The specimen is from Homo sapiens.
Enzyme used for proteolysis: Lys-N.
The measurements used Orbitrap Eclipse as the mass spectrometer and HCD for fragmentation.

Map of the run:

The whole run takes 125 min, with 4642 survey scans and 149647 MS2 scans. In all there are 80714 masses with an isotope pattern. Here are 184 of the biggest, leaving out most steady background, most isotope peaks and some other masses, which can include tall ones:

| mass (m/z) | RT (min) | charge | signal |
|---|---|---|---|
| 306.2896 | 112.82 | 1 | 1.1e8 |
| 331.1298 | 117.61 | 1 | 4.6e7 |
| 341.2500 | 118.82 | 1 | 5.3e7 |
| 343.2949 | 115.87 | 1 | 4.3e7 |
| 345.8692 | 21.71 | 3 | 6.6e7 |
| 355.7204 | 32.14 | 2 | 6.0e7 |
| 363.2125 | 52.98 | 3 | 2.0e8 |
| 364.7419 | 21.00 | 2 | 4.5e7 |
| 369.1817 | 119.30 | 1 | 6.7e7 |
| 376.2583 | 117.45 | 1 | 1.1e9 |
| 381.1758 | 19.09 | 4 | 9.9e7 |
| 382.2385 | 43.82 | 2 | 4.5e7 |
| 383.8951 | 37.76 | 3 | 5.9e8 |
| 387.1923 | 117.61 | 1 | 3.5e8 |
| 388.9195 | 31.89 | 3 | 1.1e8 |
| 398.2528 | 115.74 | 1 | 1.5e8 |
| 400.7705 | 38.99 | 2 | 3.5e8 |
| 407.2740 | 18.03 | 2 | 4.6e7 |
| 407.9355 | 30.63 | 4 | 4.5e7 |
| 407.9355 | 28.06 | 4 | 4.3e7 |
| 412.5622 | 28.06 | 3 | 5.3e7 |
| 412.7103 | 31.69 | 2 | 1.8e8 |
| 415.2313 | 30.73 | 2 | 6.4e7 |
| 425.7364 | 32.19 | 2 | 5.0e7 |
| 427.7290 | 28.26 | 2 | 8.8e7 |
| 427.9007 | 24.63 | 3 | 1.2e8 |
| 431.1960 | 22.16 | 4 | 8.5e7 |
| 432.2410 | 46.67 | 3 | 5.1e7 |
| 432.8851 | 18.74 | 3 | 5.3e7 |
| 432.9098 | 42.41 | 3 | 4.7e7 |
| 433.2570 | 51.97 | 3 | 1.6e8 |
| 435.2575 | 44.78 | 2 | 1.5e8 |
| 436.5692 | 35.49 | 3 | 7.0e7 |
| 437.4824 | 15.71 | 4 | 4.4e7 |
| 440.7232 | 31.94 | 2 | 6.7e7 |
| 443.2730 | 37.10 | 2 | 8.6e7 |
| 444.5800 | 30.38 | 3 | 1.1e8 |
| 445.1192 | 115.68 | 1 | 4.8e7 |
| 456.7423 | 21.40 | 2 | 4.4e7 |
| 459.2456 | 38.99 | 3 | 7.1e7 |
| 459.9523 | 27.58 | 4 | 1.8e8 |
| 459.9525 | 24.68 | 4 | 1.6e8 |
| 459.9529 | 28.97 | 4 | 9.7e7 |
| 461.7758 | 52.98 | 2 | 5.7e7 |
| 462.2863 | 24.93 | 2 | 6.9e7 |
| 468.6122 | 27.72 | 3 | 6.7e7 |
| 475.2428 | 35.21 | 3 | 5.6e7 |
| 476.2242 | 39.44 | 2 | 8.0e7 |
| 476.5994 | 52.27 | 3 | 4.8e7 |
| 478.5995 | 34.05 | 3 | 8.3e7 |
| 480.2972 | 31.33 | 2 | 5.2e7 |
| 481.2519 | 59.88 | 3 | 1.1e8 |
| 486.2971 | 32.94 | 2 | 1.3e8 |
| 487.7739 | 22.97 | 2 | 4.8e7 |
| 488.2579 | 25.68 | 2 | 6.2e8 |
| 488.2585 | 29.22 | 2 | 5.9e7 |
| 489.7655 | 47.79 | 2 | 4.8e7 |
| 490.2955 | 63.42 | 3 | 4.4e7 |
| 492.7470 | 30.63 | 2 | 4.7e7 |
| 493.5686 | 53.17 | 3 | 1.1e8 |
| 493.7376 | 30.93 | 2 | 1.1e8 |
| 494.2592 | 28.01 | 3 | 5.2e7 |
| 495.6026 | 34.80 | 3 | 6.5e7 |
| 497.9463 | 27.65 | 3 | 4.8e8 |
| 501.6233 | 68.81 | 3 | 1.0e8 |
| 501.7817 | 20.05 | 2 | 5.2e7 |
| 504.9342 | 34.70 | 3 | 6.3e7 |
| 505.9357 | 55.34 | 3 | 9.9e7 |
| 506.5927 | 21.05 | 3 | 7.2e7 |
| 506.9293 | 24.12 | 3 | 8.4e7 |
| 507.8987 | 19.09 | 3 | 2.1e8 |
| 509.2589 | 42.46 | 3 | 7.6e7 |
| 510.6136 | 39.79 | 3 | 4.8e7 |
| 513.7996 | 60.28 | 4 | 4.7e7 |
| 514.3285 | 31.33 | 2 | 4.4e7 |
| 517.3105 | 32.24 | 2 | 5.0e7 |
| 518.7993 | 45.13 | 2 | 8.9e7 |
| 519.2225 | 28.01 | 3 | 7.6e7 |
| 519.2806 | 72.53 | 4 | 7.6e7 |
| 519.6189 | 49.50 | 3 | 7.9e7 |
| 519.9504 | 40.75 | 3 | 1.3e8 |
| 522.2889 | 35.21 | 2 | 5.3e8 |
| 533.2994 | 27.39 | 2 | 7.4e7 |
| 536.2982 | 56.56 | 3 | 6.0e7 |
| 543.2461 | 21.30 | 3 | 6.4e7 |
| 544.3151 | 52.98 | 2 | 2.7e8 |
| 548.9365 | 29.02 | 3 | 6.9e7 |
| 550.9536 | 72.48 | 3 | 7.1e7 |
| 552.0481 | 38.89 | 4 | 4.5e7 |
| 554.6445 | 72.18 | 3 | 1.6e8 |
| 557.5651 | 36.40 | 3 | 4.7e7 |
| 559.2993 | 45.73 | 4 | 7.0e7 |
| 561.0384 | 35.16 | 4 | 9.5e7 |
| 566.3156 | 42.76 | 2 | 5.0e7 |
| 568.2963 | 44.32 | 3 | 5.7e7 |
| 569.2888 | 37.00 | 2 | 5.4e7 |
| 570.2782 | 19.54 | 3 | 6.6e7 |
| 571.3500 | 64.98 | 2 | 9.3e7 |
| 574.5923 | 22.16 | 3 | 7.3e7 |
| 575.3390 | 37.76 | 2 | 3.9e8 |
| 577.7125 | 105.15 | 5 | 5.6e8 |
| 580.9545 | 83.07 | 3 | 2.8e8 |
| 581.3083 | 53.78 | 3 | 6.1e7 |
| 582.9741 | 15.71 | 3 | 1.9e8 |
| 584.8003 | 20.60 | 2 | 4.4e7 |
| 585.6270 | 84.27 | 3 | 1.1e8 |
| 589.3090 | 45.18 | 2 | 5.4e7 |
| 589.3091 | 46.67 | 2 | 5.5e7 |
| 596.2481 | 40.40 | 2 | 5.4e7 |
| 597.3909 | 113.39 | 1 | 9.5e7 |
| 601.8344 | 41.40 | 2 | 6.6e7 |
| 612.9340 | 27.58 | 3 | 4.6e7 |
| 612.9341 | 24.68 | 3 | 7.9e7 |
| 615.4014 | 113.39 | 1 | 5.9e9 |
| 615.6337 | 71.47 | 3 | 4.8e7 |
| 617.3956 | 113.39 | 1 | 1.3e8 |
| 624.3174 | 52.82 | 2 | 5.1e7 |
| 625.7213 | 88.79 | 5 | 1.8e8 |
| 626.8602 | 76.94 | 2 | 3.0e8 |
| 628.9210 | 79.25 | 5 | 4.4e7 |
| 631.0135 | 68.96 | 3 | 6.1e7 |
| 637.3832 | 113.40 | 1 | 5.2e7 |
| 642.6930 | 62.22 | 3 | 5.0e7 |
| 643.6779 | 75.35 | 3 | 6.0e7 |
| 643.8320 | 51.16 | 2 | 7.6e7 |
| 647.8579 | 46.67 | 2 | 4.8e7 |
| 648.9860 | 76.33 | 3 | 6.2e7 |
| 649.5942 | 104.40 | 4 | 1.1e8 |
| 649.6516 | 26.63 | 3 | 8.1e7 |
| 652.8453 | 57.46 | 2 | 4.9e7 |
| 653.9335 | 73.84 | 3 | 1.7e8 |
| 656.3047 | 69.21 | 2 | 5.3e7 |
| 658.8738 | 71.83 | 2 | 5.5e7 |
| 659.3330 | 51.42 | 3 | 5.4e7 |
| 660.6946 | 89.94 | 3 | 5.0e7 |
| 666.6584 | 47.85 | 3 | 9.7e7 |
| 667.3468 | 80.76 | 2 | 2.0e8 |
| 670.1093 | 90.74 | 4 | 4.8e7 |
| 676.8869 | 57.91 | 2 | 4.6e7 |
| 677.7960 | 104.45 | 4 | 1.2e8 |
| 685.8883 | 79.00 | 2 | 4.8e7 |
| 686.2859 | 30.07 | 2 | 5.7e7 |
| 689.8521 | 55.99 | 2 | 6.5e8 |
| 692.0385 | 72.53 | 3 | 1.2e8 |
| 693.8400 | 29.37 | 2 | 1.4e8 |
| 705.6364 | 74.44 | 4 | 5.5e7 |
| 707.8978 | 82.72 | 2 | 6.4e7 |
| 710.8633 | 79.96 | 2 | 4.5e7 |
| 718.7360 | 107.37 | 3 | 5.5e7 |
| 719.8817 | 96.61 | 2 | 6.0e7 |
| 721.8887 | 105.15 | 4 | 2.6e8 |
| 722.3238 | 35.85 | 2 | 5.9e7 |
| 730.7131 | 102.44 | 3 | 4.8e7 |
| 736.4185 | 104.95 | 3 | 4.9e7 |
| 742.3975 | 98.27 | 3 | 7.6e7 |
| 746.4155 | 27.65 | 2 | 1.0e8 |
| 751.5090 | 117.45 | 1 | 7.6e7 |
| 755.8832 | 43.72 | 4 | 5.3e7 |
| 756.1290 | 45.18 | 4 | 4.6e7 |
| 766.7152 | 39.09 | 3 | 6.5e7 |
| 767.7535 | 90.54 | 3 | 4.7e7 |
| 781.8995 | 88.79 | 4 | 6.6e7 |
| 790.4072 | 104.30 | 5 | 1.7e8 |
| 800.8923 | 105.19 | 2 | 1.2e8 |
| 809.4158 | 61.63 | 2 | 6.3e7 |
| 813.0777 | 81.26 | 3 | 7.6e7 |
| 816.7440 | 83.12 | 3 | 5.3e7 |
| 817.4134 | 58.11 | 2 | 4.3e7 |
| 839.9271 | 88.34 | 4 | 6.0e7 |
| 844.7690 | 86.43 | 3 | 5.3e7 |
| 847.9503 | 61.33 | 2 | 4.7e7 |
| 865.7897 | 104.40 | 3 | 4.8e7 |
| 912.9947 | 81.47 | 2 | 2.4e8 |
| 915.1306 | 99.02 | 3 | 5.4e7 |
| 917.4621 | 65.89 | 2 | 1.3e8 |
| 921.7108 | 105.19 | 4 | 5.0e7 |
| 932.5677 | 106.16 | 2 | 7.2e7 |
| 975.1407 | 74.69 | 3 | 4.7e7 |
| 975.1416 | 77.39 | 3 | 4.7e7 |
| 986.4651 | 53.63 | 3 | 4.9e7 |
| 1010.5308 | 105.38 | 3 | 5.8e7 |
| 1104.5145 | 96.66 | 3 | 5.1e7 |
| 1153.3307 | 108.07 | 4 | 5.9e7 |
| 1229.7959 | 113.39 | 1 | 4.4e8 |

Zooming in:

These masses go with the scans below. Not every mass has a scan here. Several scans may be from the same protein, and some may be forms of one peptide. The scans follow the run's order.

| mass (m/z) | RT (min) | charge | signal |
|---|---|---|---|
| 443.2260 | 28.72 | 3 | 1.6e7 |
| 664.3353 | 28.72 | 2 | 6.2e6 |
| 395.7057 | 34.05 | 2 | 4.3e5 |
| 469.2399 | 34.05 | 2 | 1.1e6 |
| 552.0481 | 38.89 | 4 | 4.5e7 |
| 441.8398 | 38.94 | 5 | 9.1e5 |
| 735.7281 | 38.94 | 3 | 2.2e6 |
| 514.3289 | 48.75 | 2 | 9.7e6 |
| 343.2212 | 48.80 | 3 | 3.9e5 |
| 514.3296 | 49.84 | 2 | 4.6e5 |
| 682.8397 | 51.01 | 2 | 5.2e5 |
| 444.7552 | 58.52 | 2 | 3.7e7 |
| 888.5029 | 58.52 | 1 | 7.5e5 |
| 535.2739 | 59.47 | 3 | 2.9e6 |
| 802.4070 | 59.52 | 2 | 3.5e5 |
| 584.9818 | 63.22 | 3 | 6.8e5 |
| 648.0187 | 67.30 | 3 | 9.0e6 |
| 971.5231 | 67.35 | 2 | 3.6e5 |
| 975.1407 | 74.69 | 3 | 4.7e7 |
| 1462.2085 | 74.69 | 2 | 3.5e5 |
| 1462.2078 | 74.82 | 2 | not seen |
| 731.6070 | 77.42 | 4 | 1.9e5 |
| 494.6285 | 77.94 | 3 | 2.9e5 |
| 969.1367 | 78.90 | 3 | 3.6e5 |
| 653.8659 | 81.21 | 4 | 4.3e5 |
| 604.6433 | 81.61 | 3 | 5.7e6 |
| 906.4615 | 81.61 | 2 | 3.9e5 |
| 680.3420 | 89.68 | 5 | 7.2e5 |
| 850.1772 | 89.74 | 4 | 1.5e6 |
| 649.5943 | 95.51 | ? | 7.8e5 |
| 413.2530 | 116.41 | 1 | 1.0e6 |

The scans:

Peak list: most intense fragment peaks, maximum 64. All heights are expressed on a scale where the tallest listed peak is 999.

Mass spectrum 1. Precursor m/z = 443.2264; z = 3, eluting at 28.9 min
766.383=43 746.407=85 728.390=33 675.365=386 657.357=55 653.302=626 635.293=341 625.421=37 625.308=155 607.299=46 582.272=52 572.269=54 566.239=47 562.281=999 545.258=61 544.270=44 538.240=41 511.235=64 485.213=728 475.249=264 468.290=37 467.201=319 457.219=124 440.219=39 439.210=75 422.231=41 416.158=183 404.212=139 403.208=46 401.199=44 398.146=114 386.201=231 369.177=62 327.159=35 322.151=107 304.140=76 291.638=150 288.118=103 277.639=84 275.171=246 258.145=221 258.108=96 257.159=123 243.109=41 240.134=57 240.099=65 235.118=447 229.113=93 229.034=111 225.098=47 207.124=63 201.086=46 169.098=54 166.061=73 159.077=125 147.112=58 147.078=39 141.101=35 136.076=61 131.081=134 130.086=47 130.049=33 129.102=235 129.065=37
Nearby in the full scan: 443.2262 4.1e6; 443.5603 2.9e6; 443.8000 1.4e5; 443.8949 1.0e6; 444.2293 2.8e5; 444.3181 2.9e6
Peptide: PHSYPALSAEQK
Chance of being right: 0.99
Labelled peaks: y1 at 147.112, y2 at 275.171, y3 at 404.212, y4 at 475.249, y5 at 562.281, y6 at 675.365, y7 at 746.407, y8^2 at 422.231, b2 at 235.118, b3 at 322.151, b4 at 485.213, b4^2 at 243.109, b5^2 at 291.638, b6 at 653.302, b6^2 at 327.159, b7 at 766.383, y1-18 at 129.102, y1-17 at 130.086, y2-18 at 257.159, y2-17 at 258.145, y3-18 at 386.201, y5-18 at 544.270, y5-17 at 545.258, y6-18 at 657.357, y7-18 at 728.390, y11-17^2 at 607.299, b3-18 at 304.140, b4-18 at 467.201, b6-18 at 635.293, a2 at 207.124, a4 at 457.219, a6 at 625.308, internal SA-28 at 131.081, internal PA-28 at 141.101, internal SA at 159.077, internal PA at 169.098, internal AE at 201.086, internal HS at 225.098, internal EQ-18 at 240.099, internal EQ at 258.108, internal SAE at 288.118, internal LSAE at 401.199, imm. Y at 136.076

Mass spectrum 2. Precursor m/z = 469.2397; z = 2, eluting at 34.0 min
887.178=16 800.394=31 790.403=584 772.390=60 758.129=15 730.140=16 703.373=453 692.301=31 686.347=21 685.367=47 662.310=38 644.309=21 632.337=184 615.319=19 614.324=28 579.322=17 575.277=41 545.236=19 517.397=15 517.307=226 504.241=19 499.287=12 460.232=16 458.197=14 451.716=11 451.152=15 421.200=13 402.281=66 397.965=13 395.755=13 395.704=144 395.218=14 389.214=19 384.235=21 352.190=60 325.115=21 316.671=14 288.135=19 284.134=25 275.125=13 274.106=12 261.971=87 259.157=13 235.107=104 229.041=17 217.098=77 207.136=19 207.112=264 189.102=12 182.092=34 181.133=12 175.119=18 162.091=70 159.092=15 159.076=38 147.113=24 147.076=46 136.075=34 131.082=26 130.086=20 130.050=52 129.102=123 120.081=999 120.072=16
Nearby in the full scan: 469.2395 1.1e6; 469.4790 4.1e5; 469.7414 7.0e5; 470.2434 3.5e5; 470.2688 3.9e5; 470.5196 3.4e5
Peptide: FSADDRVK
Chance of being right: 0.99
Labelled peaks: y1 at 147.113, y3 at 402.281, y4 at 517.307, y4^2 at 259.157, y5 at 632.337, y5^2 at 316.671, y6 at 703.373, y6^2 at 352.190, y7 at 790.403, y7^2 at 395.704, b2 at 235.107, b6 at 692.301, y1-18 at 129.102, y1-17 at 130.086, y5-18 at 614.324, y6-18 at 685.367, y6-17 at 686.347, y7-18 at 772.390, b2-18 at 217.098, b3-18 at 288.135, a2 at 207.112, p-18^2 at 460.232, internal SA-28 at 131.082, internal SA at 159.076, internal ADDR at 458.197, imm. F at 120.081

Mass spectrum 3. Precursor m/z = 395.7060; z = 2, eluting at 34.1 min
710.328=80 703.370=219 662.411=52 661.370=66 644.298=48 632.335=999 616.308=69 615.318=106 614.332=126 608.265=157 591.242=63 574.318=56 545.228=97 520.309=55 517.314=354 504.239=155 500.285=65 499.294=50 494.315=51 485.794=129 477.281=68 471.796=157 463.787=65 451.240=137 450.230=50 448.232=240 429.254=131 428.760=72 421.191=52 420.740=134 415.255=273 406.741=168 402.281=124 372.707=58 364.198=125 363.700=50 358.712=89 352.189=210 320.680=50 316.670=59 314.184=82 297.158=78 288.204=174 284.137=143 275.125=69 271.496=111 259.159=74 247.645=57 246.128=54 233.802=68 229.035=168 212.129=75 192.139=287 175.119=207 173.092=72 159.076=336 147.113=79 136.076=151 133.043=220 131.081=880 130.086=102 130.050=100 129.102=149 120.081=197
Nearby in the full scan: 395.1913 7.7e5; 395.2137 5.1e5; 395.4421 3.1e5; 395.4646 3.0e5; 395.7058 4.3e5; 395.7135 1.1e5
Relative to scan 2, the neutral mass is about 147.07 Da lighter. The two peak together, so the shorter may have broken off the longer in the ion source. Shared peaks include scan 2's y1, y3, y4^2, y5, y5^2, y6 and y6^2. Shifted by that mass: that scan's b6 to 545.228 (b5 here).
Peptide: SADDRVK
Chance of being right: 0.99
Labelled peaks: y1 at 147.113, y3 at 402.281, y4^2 at 259.159, y5 at 632.335, y5^2 at 316.670, y6 at 703.370, y6^2 at 352.189, b2 at 159.076, b5 at 545.228, b6 at 644.298, y1-18 at 129.102, y1-17 at 130.086, y4-18 at 499.294, y4-17 at 500.285, a2 at 131.081

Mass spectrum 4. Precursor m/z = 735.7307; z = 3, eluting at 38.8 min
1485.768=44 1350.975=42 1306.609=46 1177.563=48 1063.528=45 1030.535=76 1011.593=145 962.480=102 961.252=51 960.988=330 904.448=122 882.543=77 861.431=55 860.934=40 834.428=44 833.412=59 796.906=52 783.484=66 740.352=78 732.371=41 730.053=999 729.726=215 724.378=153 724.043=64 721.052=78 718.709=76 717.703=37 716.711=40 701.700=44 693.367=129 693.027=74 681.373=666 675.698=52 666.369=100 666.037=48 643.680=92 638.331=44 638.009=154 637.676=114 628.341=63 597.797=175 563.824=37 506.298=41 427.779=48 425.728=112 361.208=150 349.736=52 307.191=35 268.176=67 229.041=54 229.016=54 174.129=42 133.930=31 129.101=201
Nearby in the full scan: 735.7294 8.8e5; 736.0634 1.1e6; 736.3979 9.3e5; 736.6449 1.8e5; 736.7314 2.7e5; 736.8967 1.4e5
Peptide: KRLSQIGVENTEENRRLY
Chance of being right: 0.99
Labelled peaks: y5^2 at 361.208, y6^2 at 425.728, y9^2 at 597.797, y12^2 at 740.352, y13^2 at 796.906, y14^2 at 860.934, y15^2 at 904.448, y16^2 at 960.988, y17^3 at 693.027, b5^2 at 307.191, b7 at 783.484, b8 at 882.543, b9 at 1011.593, b9^2 at 506.298, y6-17 at 833.412, y9-17 at 1177.563, y10-17 at 1306.609, y17-17^2 at 1030.535, b2-17 at 268.176, p-18^3 at 729.726, p-17^3 at 730.053, y17^3 M+1 at 693.367, y14^2 M+1 at 861.431

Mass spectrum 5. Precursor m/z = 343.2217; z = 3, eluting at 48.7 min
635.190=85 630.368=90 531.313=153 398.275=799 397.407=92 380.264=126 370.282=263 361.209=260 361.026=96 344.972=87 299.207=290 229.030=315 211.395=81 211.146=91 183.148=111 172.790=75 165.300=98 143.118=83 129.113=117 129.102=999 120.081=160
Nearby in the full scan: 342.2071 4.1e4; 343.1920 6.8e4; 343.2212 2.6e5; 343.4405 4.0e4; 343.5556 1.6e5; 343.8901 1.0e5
Peptide: KGIVVGIKVD
Chance of being right: 0.90
Labelled peaks: y3 at 361.209, y5 at 531.313, b3 at 299.207, b4 at 398.275, b4-18 at 380.264, a4 at 370.282

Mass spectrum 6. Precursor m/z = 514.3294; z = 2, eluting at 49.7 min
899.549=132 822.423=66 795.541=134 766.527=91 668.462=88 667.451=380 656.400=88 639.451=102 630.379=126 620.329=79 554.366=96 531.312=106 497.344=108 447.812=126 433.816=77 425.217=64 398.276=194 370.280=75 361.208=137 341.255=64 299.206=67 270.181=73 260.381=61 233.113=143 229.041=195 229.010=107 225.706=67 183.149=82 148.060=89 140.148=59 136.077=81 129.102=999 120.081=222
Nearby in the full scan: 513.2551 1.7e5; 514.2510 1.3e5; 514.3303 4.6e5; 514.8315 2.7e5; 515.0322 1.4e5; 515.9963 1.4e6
The same neutral mass as scan 5, at another charge. Recurring here: that scan's b3, b4, y3 and y5.
Peptide: KGIVVGIKVD
Chance of being right: 0.99
Labelled peaks: y2 at 233.113, y3 at 361.208, y5 at 531.312, y6 at 630.379, y9 at 899.549, b3 at 299.206, b4 at 398.276, b5 at 497.344, b6 at 554.366, b7 at 667.451, b8 at 795.541, b9^2 at 447.812, a4 at 370.280, a7 at 639.451, internal GIV at 270.181, internal IKV at 341.255

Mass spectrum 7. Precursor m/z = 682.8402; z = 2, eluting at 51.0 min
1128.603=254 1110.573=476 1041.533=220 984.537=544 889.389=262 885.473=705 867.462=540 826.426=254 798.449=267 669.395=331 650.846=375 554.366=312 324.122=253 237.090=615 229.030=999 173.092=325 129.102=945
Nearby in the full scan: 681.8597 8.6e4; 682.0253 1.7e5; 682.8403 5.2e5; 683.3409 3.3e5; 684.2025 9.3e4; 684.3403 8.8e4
Peptide: KGILAADESVGSM[Oxidation]A
Chance of being right: 0.99
Labelled peaks: y2 at 237.090, y3 at 324.122, b6 at 554.366, b7 at 669.395, b8 at 798.449, b9 at 885.473, b10 at 984.537, b12 at 1128.603, y2-64 at 173.092, y10-64 at 889.389, b9-18 at 867.462, b12-18 at 1110.573, p-64^2 at 650.846

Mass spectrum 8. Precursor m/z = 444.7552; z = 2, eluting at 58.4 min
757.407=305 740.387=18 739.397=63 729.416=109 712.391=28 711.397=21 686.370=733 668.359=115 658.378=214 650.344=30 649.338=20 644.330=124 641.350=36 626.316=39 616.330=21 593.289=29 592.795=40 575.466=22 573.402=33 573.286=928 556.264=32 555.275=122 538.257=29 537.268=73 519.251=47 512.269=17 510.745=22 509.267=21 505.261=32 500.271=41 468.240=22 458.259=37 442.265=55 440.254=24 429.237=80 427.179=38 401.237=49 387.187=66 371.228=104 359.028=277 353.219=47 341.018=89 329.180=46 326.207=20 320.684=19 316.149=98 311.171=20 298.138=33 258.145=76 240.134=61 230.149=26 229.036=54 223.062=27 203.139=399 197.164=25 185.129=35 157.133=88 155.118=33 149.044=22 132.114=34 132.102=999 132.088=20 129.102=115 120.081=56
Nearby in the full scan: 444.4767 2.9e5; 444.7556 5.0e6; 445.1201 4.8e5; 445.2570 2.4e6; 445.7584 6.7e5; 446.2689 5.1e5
Peptide: KELSDIAL
Chance of being right: 0.99
Labelled peaks: y1 at 132.102, y2 at 203.139, b2 at 258.145, b3 at 371.228, b4 at 458.259, b5 at 573.286, b6 at 686.370, b7 at 757.407, y2-18 at 185.129, y5-18 at 500.271, b2-18 at 240.134, b3-18 at 353.219, b5-18 at 555.275, b5-17 at 556.264, b6-18 at 668.359, b7-18 at 739.397, b7-17 at 740.387, a2 at 230.149, a6 at 658.378, a7 at 729.416, internal LSD-18 at 298.138, internal LSD at 316.149, internal SDIA at 387.187

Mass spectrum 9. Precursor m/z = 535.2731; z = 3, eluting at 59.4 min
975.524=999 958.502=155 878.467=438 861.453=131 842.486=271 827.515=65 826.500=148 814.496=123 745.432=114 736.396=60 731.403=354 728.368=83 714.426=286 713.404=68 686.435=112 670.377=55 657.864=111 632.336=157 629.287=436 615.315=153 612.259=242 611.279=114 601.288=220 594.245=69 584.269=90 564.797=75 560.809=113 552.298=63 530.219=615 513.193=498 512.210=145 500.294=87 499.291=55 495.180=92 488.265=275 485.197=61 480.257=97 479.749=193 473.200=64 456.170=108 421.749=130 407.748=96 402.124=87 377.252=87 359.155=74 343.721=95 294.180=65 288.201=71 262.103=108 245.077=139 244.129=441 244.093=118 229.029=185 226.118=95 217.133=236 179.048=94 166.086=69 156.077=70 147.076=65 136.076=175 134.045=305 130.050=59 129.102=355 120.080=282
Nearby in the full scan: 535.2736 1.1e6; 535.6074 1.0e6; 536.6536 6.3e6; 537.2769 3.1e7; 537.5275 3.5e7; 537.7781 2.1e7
Peptide: KDDNGVPFVRTIQD
Chance of being right: 0.99
Labelled peaks: y1 at 134.045, y2 at 262.103, y5 at 632.336, y6 at 731.403, y7 at 878.467, y8 at 975.524, y8^2 at 488.265, b2 at 244.129, b3 at 359.155, b4 at 473.200, b5 at 530.219, b6 at 629.287, b10^2 at 564.797, b11^2 at 615.315, y2-18 at 244.093, y2-17 at 245.077, y7-17 at 861.453, y8-17 at 958.502, y8-17^2 at 479.749, b2-18 at 226.118, b4-17 at 456.170, b5-18 at 512.210, b5-17 at 513.193, b6-18 at 611.279, b6-17 at 612.259, a6 at 601.288, internal DDNG at 402.124, internal PFVR at 500.294, internal PFVRTI at 714.426, imm. F at 120.080

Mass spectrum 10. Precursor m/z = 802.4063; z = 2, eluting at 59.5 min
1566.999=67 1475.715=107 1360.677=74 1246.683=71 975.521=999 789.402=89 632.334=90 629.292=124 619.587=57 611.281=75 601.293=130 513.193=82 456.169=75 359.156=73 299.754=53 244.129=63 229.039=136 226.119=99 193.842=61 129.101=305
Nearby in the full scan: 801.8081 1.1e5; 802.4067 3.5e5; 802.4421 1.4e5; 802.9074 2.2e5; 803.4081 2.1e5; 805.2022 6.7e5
The same neutral mass as scan 9, at another charge and at about the same time. Recurring here: that scan's b2, b3, b6, y5 and y8.
Peptide: KDDNGVPFVRTIQD
Chance of being right: 0.90
Labelled peaks: y5 at 632.334, y8 at 975.521, y12 at 1360.677, y13 at 1475.715, b2 at 244.129, b3 at 359.156, b6 at 629.292, b2-18 at 226.119, b4-17 at 456.169, b5-17 at 513.193, b6-18 at 611.281, a6 at 601.293

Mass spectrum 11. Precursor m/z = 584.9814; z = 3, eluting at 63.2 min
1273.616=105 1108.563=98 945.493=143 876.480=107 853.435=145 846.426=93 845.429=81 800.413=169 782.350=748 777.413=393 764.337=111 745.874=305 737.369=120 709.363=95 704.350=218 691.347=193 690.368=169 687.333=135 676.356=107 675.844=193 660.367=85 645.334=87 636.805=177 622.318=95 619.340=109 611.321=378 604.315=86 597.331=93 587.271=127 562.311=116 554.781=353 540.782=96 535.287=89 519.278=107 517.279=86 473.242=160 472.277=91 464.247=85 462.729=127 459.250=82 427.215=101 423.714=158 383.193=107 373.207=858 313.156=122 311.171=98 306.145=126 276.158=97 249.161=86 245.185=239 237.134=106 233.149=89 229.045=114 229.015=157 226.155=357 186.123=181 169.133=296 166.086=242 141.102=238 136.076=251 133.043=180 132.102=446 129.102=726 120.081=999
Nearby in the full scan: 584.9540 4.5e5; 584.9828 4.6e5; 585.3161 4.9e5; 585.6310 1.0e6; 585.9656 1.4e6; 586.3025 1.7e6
Peptide: KALSDH[Carbamidomethyl]HVYLEGTLL
Chance of being right: 0.45
Other candidates: KALSD[Carbamidomethyl]HHVYLEGTLL (0.20); [Carbamidomethyl]-KALSDHHVYLEGTLL (0.05)
Positional isomers that this scan does not fully resolve.
Labelled peaks for the first candidate: y1 at 132.102, y2 at 245.185, y13^2 at 777.413, b6 at 709.363, b7 at 846.426, b7^2 at 423.714, b8 at 945.493, b8^2 at 473.242, b9 at 1108.563, b9^2 at 554.781, b10^2 at 611.321, b11^2 at 675.844, b12^2 at 704.350, b6-18 at 691.347, b8-18^2 at 464.247, b13-18^2 at 745.874, imm. Y at 136.076

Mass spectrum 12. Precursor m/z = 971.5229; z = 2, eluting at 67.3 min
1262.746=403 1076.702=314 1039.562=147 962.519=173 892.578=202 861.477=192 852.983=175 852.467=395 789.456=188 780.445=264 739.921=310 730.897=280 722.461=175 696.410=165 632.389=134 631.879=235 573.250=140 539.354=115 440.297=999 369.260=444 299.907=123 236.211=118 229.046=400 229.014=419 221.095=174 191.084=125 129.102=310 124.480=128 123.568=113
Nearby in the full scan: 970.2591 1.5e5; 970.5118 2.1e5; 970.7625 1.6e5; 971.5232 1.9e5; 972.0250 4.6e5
Peptide: RIVAPGKGILAADESVGSMA
Chance of being right: 0.99
Labelled peaks: y2 at 221.095, b3 at 369.260, b4 at 440.297, b7 at 722.461, b9 at 892.578, b11 at 1076.702, b13 at 1262.746, b13^2 at 631.879, b14^2 at 696.410, b15^2 at 739.921, b16^2 at 789.456, b18^2 at 861.477, b16-18^2 at 780.445, b18-18^2 at 852.467, b18-17^2 at 852.983, p-18^2 at 962.519

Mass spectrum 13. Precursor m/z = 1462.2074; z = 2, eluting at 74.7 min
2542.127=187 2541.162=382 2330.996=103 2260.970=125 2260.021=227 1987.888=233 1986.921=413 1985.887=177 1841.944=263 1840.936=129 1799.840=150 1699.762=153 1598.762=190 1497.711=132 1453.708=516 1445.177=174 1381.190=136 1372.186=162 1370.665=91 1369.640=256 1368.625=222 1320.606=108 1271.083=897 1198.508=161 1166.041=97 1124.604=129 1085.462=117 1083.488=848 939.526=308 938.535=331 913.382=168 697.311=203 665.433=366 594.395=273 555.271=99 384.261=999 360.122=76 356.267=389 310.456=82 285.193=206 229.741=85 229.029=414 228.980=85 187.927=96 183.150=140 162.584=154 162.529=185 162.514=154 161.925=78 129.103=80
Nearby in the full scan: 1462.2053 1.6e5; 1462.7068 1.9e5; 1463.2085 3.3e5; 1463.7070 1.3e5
Peptide: KGVVPLAGTDGETTTQGLDGLSERC[Carbamidomethyl]AQY
Chance of being right: 0.90
Labelled peaks: y5 at 697.311, y7 at 913.382, y9 at 1083.488, y10 at 1198.508, y12 at 1368.625, y16 at 1799.840, y18 at 1985.887, y26^2 at 1369.640, b3 at 285.193, b4 at 384.261, b6 at 594.395, b7 at 665.433, b10 at 938.535, b12 at 1124.604, b19 at 1840.936, a4 at 356.267, p-17^2 at 1453.708, b19 M+1 at 1841.944

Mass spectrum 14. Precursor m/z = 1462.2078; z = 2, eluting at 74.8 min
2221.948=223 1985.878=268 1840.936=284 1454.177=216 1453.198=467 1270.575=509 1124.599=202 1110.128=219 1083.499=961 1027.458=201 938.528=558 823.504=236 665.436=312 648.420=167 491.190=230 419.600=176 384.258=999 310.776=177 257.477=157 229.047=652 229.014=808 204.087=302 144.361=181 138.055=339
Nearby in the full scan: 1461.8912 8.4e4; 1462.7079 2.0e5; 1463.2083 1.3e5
Same precursor as scan 13 and at about the same time. Recurring here: scan 13's b4, b7, b10, b12, b19, y9 and y18.
Peptide: KGVVPLAGTDGETTTQGLDGLSERC[Carbamidomethyl]AQY
Chance of being right: 0.60
Labelled peaks: y9 at 1083.499, y18 at 1985.878, y24^2 at 1270.575, b4 at 384.258, b7 at 665.436, b9 at 823.504, b10 at 938.528, b12 at 1124.599, b19 at 1840.936, b7-17 at 648.420, p-18^2 at 1453.198

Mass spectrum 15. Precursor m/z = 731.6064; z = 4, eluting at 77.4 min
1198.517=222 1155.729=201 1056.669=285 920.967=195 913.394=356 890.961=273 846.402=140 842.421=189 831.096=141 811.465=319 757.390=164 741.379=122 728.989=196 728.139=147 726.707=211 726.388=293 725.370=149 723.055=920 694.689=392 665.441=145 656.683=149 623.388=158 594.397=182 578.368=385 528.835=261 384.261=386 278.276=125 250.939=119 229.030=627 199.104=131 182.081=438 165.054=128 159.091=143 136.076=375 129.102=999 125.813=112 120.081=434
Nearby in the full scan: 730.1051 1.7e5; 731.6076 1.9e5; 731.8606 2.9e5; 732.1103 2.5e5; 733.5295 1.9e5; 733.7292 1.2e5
Same neutral mass as scan 13, at another charge, but 3 min later. Shared peaks include that scan's b4, b6, b7, y7 and y10.
Peptide: KGVVPLAGTDGETTTQGLDGLSERC[Carbamidomethyl]AQY
Chance of being right: 0.90
Labelled peaks: y1 at 182.081, y7 at 913.394, y10 at 1198.517, b4 at 384.261, b6 at 594.397, b7 at 665.441, b19^2 at 920.967, imm. Y at 136.076

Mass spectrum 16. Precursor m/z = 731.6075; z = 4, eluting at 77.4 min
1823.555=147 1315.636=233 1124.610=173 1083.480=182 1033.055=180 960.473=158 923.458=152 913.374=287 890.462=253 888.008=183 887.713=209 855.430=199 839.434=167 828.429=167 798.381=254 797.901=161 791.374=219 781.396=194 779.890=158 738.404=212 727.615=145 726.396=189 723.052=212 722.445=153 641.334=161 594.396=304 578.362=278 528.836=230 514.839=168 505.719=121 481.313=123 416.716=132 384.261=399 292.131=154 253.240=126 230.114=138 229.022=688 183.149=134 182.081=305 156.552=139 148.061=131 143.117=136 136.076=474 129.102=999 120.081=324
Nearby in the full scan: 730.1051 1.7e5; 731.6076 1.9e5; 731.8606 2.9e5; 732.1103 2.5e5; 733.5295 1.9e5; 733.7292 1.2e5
The same neutral mass as scan 13, in a different charge state, but 3 min later. The peaks in common include that scan's b4, b6, b12, y7 and y9.
Peptide: KGVVPLAGTDGETTTQGLDGLSERC[Carbamidomethyl]AQY
Chance of being right: 0.90
Labelled peaks: y1 at 182.081, y7 at 913.374, y9 at 1083.480, b4 at 384.261, b5 at 481.313, b6 at 594.396, b8 at 722.445, b12 at 1124.610, y2-18 at 292.131, b17-18^2 at 797.901, internal AGT at 230.114, imm. Y at 136.076

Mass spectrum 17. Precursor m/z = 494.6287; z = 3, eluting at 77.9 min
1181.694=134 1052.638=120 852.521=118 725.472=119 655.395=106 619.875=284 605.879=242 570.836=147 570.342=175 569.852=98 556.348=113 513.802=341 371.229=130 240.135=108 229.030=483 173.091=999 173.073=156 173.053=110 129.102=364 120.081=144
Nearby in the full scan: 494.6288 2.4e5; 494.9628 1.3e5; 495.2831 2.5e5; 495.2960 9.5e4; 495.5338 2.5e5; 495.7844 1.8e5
Peptide: KELSDIALRIVAPG
Chance of being right: 0.90
Labelled peaks: y2 at 173.091, y7 at 725.472, b3 at 371.229, b9^2 at 513.802, b10^2 at 570.342, b11^2 at 619.875, b12^2 at 655.395, b2-18 at 240.135

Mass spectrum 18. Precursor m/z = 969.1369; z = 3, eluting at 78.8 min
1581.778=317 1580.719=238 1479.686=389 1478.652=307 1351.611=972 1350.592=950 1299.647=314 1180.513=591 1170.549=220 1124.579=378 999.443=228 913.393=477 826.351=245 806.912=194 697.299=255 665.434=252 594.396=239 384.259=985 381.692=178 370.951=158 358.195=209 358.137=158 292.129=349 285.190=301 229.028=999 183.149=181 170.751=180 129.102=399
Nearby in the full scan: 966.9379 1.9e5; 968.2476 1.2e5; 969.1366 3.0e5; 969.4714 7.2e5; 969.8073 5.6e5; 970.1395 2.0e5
Peptide: KGVVPLAGTDGETTTQGLD[Dehydrated]GLSERC[Carbamidomethyl]AQY
Chance of being right: 0.35
Labelled peaks: y5 at 697.299, y6 at 826.351, y7 at 913.393, y10 at 1180.513, y12 at 1350.592, y13 at 1478.652, b3 at 285.190, b4 at 384.259, b6 at 594.396, b7 at 665.434, b12 at 1124.579, b17^2 at 806.912, y2-18 at 292.129

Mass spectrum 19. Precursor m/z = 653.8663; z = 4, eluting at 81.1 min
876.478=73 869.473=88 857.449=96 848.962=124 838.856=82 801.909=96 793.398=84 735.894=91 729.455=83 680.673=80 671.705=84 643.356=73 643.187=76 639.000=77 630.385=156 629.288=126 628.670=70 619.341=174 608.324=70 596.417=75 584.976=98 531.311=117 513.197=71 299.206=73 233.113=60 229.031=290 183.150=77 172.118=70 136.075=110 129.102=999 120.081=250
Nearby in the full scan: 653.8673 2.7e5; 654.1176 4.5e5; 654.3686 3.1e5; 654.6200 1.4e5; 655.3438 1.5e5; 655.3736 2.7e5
Compared with scan 6, this peptide measures about 1584.79 Da heavier. Recurring here: scan 6's y2, y5 and y6.
Peptide: KDDNGVPFVRTIQDKGIVVGIKVD
Chance of being right: 0.90
Labelled peaks: y2 at 233.113, y5 at 531.311, y6 at 630.385, y7 at 729.455, b6 at 629.288, b13^2 at 735.894, b14^2 at 793.398, b15^2 at 857.449, b17^3 at 628.670, b5-17 at 513.197, internal KGI at 299.206, imm. F at 120.081

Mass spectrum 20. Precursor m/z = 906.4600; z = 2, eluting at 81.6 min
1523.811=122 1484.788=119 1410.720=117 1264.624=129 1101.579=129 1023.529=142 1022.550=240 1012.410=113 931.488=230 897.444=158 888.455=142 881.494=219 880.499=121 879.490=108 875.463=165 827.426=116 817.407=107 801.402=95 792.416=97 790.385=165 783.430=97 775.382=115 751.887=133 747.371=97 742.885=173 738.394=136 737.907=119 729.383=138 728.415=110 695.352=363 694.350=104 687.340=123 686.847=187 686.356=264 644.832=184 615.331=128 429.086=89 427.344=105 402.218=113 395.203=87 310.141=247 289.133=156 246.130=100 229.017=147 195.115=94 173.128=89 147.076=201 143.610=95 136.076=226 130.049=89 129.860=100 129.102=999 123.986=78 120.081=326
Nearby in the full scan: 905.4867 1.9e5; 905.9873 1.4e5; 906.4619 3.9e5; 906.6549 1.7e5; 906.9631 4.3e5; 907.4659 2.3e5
Peptide: KC[Carbamidomethyl]IGGVIFFHETLYQ
Chance of being right: 0.99
Labelled peaks: y1 at 147.076, y2 at 310.141, y6 at 790.385, y12 at 1410.720, y13 at 1523.811, b2 at 289.133, b3 at 402.218, b6 at 615.331, b7 at 728.415, b9 at 1022.550, b11^2 at 644.832, b12^2 at 695.352, b13^2 at 751.887, y1-17 at 130.049, b12-18^2 at 686.356, b12-17^2 at 686.847, b13-18 at 1484.788, b13-18^2 at 742.885, imm. F at 120.081, imm. Y at 136.076

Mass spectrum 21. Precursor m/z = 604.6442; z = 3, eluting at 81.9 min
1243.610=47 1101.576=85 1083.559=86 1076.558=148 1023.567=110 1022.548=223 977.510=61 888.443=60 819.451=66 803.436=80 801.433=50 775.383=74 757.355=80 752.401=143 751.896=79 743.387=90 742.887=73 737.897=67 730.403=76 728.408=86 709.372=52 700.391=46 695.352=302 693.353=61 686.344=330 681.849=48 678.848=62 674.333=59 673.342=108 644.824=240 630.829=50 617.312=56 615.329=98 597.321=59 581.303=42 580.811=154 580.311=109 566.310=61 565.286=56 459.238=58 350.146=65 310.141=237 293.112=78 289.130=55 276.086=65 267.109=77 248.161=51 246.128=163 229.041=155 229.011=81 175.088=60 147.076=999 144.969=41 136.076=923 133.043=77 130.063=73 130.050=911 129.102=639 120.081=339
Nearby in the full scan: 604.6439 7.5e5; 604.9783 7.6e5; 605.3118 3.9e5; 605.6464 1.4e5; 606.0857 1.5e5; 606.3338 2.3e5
The same neutral mass as scan 20, at another charge and at about the same time. The peaks in common include scan 20's b6, b7, b9, b11^2, b12^2, b13^2, y1 and y2.
Peptide: KC[Carbamidomethyl]IGGVIFFHETLYQ
Chance of being right: 0.99
Labelled peaks: y1 at 147.076, y2 at 310.141, b2 at 289.130, b4 at 459.238, b6 at 615.329, b7 at 728.408, b9 at 1022.548, b10^2 at 580.311, b11^2 at 644.824, b12^2 at 695.352, b13^2 at 751.896, y1-17 at 130.050, y2-17 at 293.112, b6-18 at 597.321, b12-18^2 at 686.344, b13-18^2 at 742.887, b13-17^2 at 743.387, internal HE at 267.109, imm. F at 120.081, imm. C(cam) at 133.043, imm. Y at 136.076, b10^2 M+1 at 580.811, b13^2 M+1 at 752.401

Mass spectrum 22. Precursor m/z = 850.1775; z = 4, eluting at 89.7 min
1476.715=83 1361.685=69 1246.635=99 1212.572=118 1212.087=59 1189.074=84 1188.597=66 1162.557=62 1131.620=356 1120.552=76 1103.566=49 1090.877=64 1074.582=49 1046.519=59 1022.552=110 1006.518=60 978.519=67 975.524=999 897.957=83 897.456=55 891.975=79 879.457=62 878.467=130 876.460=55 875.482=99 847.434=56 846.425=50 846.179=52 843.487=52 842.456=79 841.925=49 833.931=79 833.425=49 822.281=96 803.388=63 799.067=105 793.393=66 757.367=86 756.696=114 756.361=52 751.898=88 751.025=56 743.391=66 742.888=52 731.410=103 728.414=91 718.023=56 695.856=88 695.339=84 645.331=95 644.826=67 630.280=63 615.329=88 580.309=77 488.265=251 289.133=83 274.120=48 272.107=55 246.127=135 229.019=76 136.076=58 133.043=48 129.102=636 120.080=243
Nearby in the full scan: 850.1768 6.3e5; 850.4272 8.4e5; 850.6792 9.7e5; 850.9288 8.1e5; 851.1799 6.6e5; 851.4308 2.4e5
Against scan 21, the neutral mass is about 1585.77 Da heavier. Shared peaks include scan 21's b2, b6, b7, b9, b10^2, b11^2 and b13^2.
Peptide: KC[Carbamidomethyl]IGGVIFFHETLYQKDDN[Deamidated]GVPFVRTIQD
Chance of being right: 0.98
Labelled peaks: y6 at 731.410, y7 at 878.467, y8 at 975.524, y8^2 at 488.265, y9 at 1074.582, y10 at 1131.620, y11 at 1246.635, y12 at 1361.685, y13 at 1476.715, y20^2 at 1188.597, b2 at 289.133, b6 at 615.329, b7 at 728.414, b8 at 875.482, b9 at 1022.552, b10^2 at 580.309, b11^2 at 644.826, b13^2 at 751.898, b14^2 at 833.425, b15^2 at 897.456, b18^3 at 718.023, b19^3 at 756.361, b20^2 at 1162.557, b21^2 at 1212.087, y18-18^2 at 1046.519, b2-17 at 272.107, b13-18^2 at 742.888, b13-17^2 at 743.391, internal C[Carbamidomethyl]I-28 at 246.127, internal C[Carbamidomethyl]I at 274.120, imm. F at 120.080, imm. C(cam) at 133.043, imm. Y at 136.076, b11^2 M+1 at 645.331, b19^3 M+1 at 756.696, b14^2 M+1 at 833.931, b15^2 M+1 at 897.957

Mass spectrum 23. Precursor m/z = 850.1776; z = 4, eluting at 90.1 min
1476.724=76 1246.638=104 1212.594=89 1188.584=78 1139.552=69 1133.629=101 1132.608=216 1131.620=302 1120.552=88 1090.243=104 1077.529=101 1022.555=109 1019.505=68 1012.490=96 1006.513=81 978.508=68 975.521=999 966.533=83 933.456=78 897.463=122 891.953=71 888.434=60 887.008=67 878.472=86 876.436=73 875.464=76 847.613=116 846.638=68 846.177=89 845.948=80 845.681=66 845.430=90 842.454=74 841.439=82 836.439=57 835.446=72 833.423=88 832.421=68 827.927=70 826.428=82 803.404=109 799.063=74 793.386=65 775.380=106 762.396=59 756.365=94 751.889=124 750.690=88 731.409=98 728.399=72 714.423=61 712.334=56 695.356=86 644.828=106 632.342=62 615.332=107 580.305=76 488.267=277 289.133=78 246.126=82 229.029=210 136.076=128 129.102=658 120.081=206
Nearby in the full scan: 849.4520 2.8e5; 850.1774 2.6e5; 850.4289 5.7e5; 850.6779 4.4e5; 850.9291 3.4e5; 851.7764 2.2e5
Same precursor as scan 22 and at about the same time. The peaks in common include that scan's y6, y7, y8, y8^2, y10, y11, y13 and y20^2.
Peptide: KC[Carbamidomethyl]IGGVIFFHETLYQKDDN[Deamidated]GVPFVRTIQD
Chance of being right: 0.95
Labelled peaks: y5 at 632.342, y6 at 731.409, y7 at 878.472, y8 at 975.521, y8^2 at 488.267, y10 at 1131.620, y11 at 1246.638, y13 at 1476.724, y20^2 at 1188.584, b2 at 289.133, b6 at 615.332, b7 at 728.399, b8 at 875.464, b9 at 1022.555, b10^2 at 580.305, b11^2 at 644.828, b12^2 at 695.356, b13^2 at 751.889, b14^2 at 833.423, b15^2 at 897.463, b19^3 at 756.365, b20^3 at 775.380, b15-18^2 at 888.434, p-18^4 at 845.681, imm. F at 120.081, imm. Y at 136.076

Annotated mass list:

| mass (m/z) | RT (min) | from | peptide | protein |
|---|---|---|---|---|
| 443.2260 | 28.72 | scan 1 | PHSYPALSAEQK | ALDOC |
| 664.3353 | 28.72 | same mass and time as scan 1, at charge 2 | PHSYPALSAEQK | ALDOC |
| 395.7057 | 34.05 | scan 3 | SADDRVK | ALDOC |
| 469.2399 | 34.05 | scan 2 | FSADDRVK | ALDOC |
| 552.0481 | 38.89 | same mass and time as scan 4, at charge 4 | KRLSQIGVENTEENRRLY | ALDOC |
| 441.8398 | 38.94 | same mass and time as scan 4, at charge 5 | KRLSQIGVENTEENRRLY | ALDOC |
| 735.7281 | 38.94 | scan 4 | KRLSQIGVENTEENRRLY | ALDOC |
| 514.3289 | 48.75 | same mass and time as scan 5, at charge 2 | KGIVVGIKVD | ALDOC |
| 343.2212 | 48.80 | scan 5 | KGIVVGIKVD | ALDOC |
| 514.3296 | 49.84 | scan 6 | KGIVVGIKVD | ALDOC |
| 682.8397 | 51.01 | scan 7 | KGILAADESVGSM[Oxidation]A | ALDOC |
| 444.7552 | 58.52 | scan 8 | KELSDIAL | ALDOC |
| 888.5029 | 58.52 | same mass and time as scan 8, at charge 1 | KELSDIAL | ALDOC |
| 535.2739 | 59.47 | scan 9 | KDDNGVPFVRTIQD | ALDOC |
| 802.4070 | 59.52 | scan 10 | KDDNGVPFVRTIQD | ALDOC |
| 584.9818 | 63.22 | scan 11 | KALSDH[Carbamidomethyl]HVYLEGTLL (only a guess) | ALDOC, if the peptide is right |
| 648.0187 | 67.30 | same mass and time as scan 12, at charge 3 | RIVAPGKGILAADESVGSMA | ALDOC |
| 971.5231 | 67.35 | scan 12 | RIVAPGKGILAADESVGSMA | ALDOC |
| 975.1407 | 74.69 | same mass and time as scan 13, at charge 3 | KGVVPLAGTDGETTTQGLDGLSERC[Carbamidomethyl]AQY | ALDOC |
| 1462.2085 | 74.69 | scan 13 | KGVVPLAGTDGETTTQGLDGLSERC[Carbamidomethyl]AQY | ALDOC |
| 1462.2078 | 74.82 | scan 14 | KGVVPLAGTDGETTTQGLDGLSERC[Carbamidomethyl]AQY (uncertain) | ALDOC, if the peptide is right |
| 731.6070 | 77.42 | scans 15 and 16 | KGVVPLAGTDGETTTQGLDGLSERC[Carbamidomethyl]AQY | ALDOC |
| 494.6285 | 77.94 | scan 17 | KELSDIALRIVAPG | ALDOC |
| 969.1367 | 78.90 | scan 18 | KGVVPLAGTDGETTTQGLD[Dehydrated]GLSERC[Carbamidomethyl]AQY (only a guess) | ALDOC, if the peptide is right |
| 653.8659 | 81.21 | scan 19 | KDDNGVPFVRTIQDKGIVVGIKVD | ALDOC |
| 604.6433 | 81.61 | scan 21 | KC[Carbamidomethyl]IGGVIFFHETLYQ | ALDOC |
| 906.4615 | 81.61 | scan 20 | KC[Carbamidomethyl]IGGVIFFHETLYQ | ALDOC |
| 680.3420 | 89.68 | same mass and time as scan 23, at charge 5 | KC[Carbamidomethyl]IGGVIFFHETLYQKDDN[Deamidated]GVPFVRTIQD | ALDOC |
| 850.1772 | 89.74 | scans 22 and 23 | KC[Carbamidomethyl]IGGVIFFHETLYQKDDN[Deamidated]GVPFVRTIQD | ALDOC |
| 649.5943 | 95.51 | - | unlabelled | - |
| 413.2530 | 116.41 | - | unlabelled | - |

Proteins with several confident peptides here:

- Scans 1, 2, 3, 4, 5, 6, 7, 8, 9, 10, 12, 13, 15, 16, 17, 19, 20, 21, 22 and 23: 14 peptides of Fructose-bisphosphate aldolase C (ALDOC, P09972). These scans cover residues 2-59 and 64-138 of its 364 residues. Scans 11, 14 and 18 may belong here too.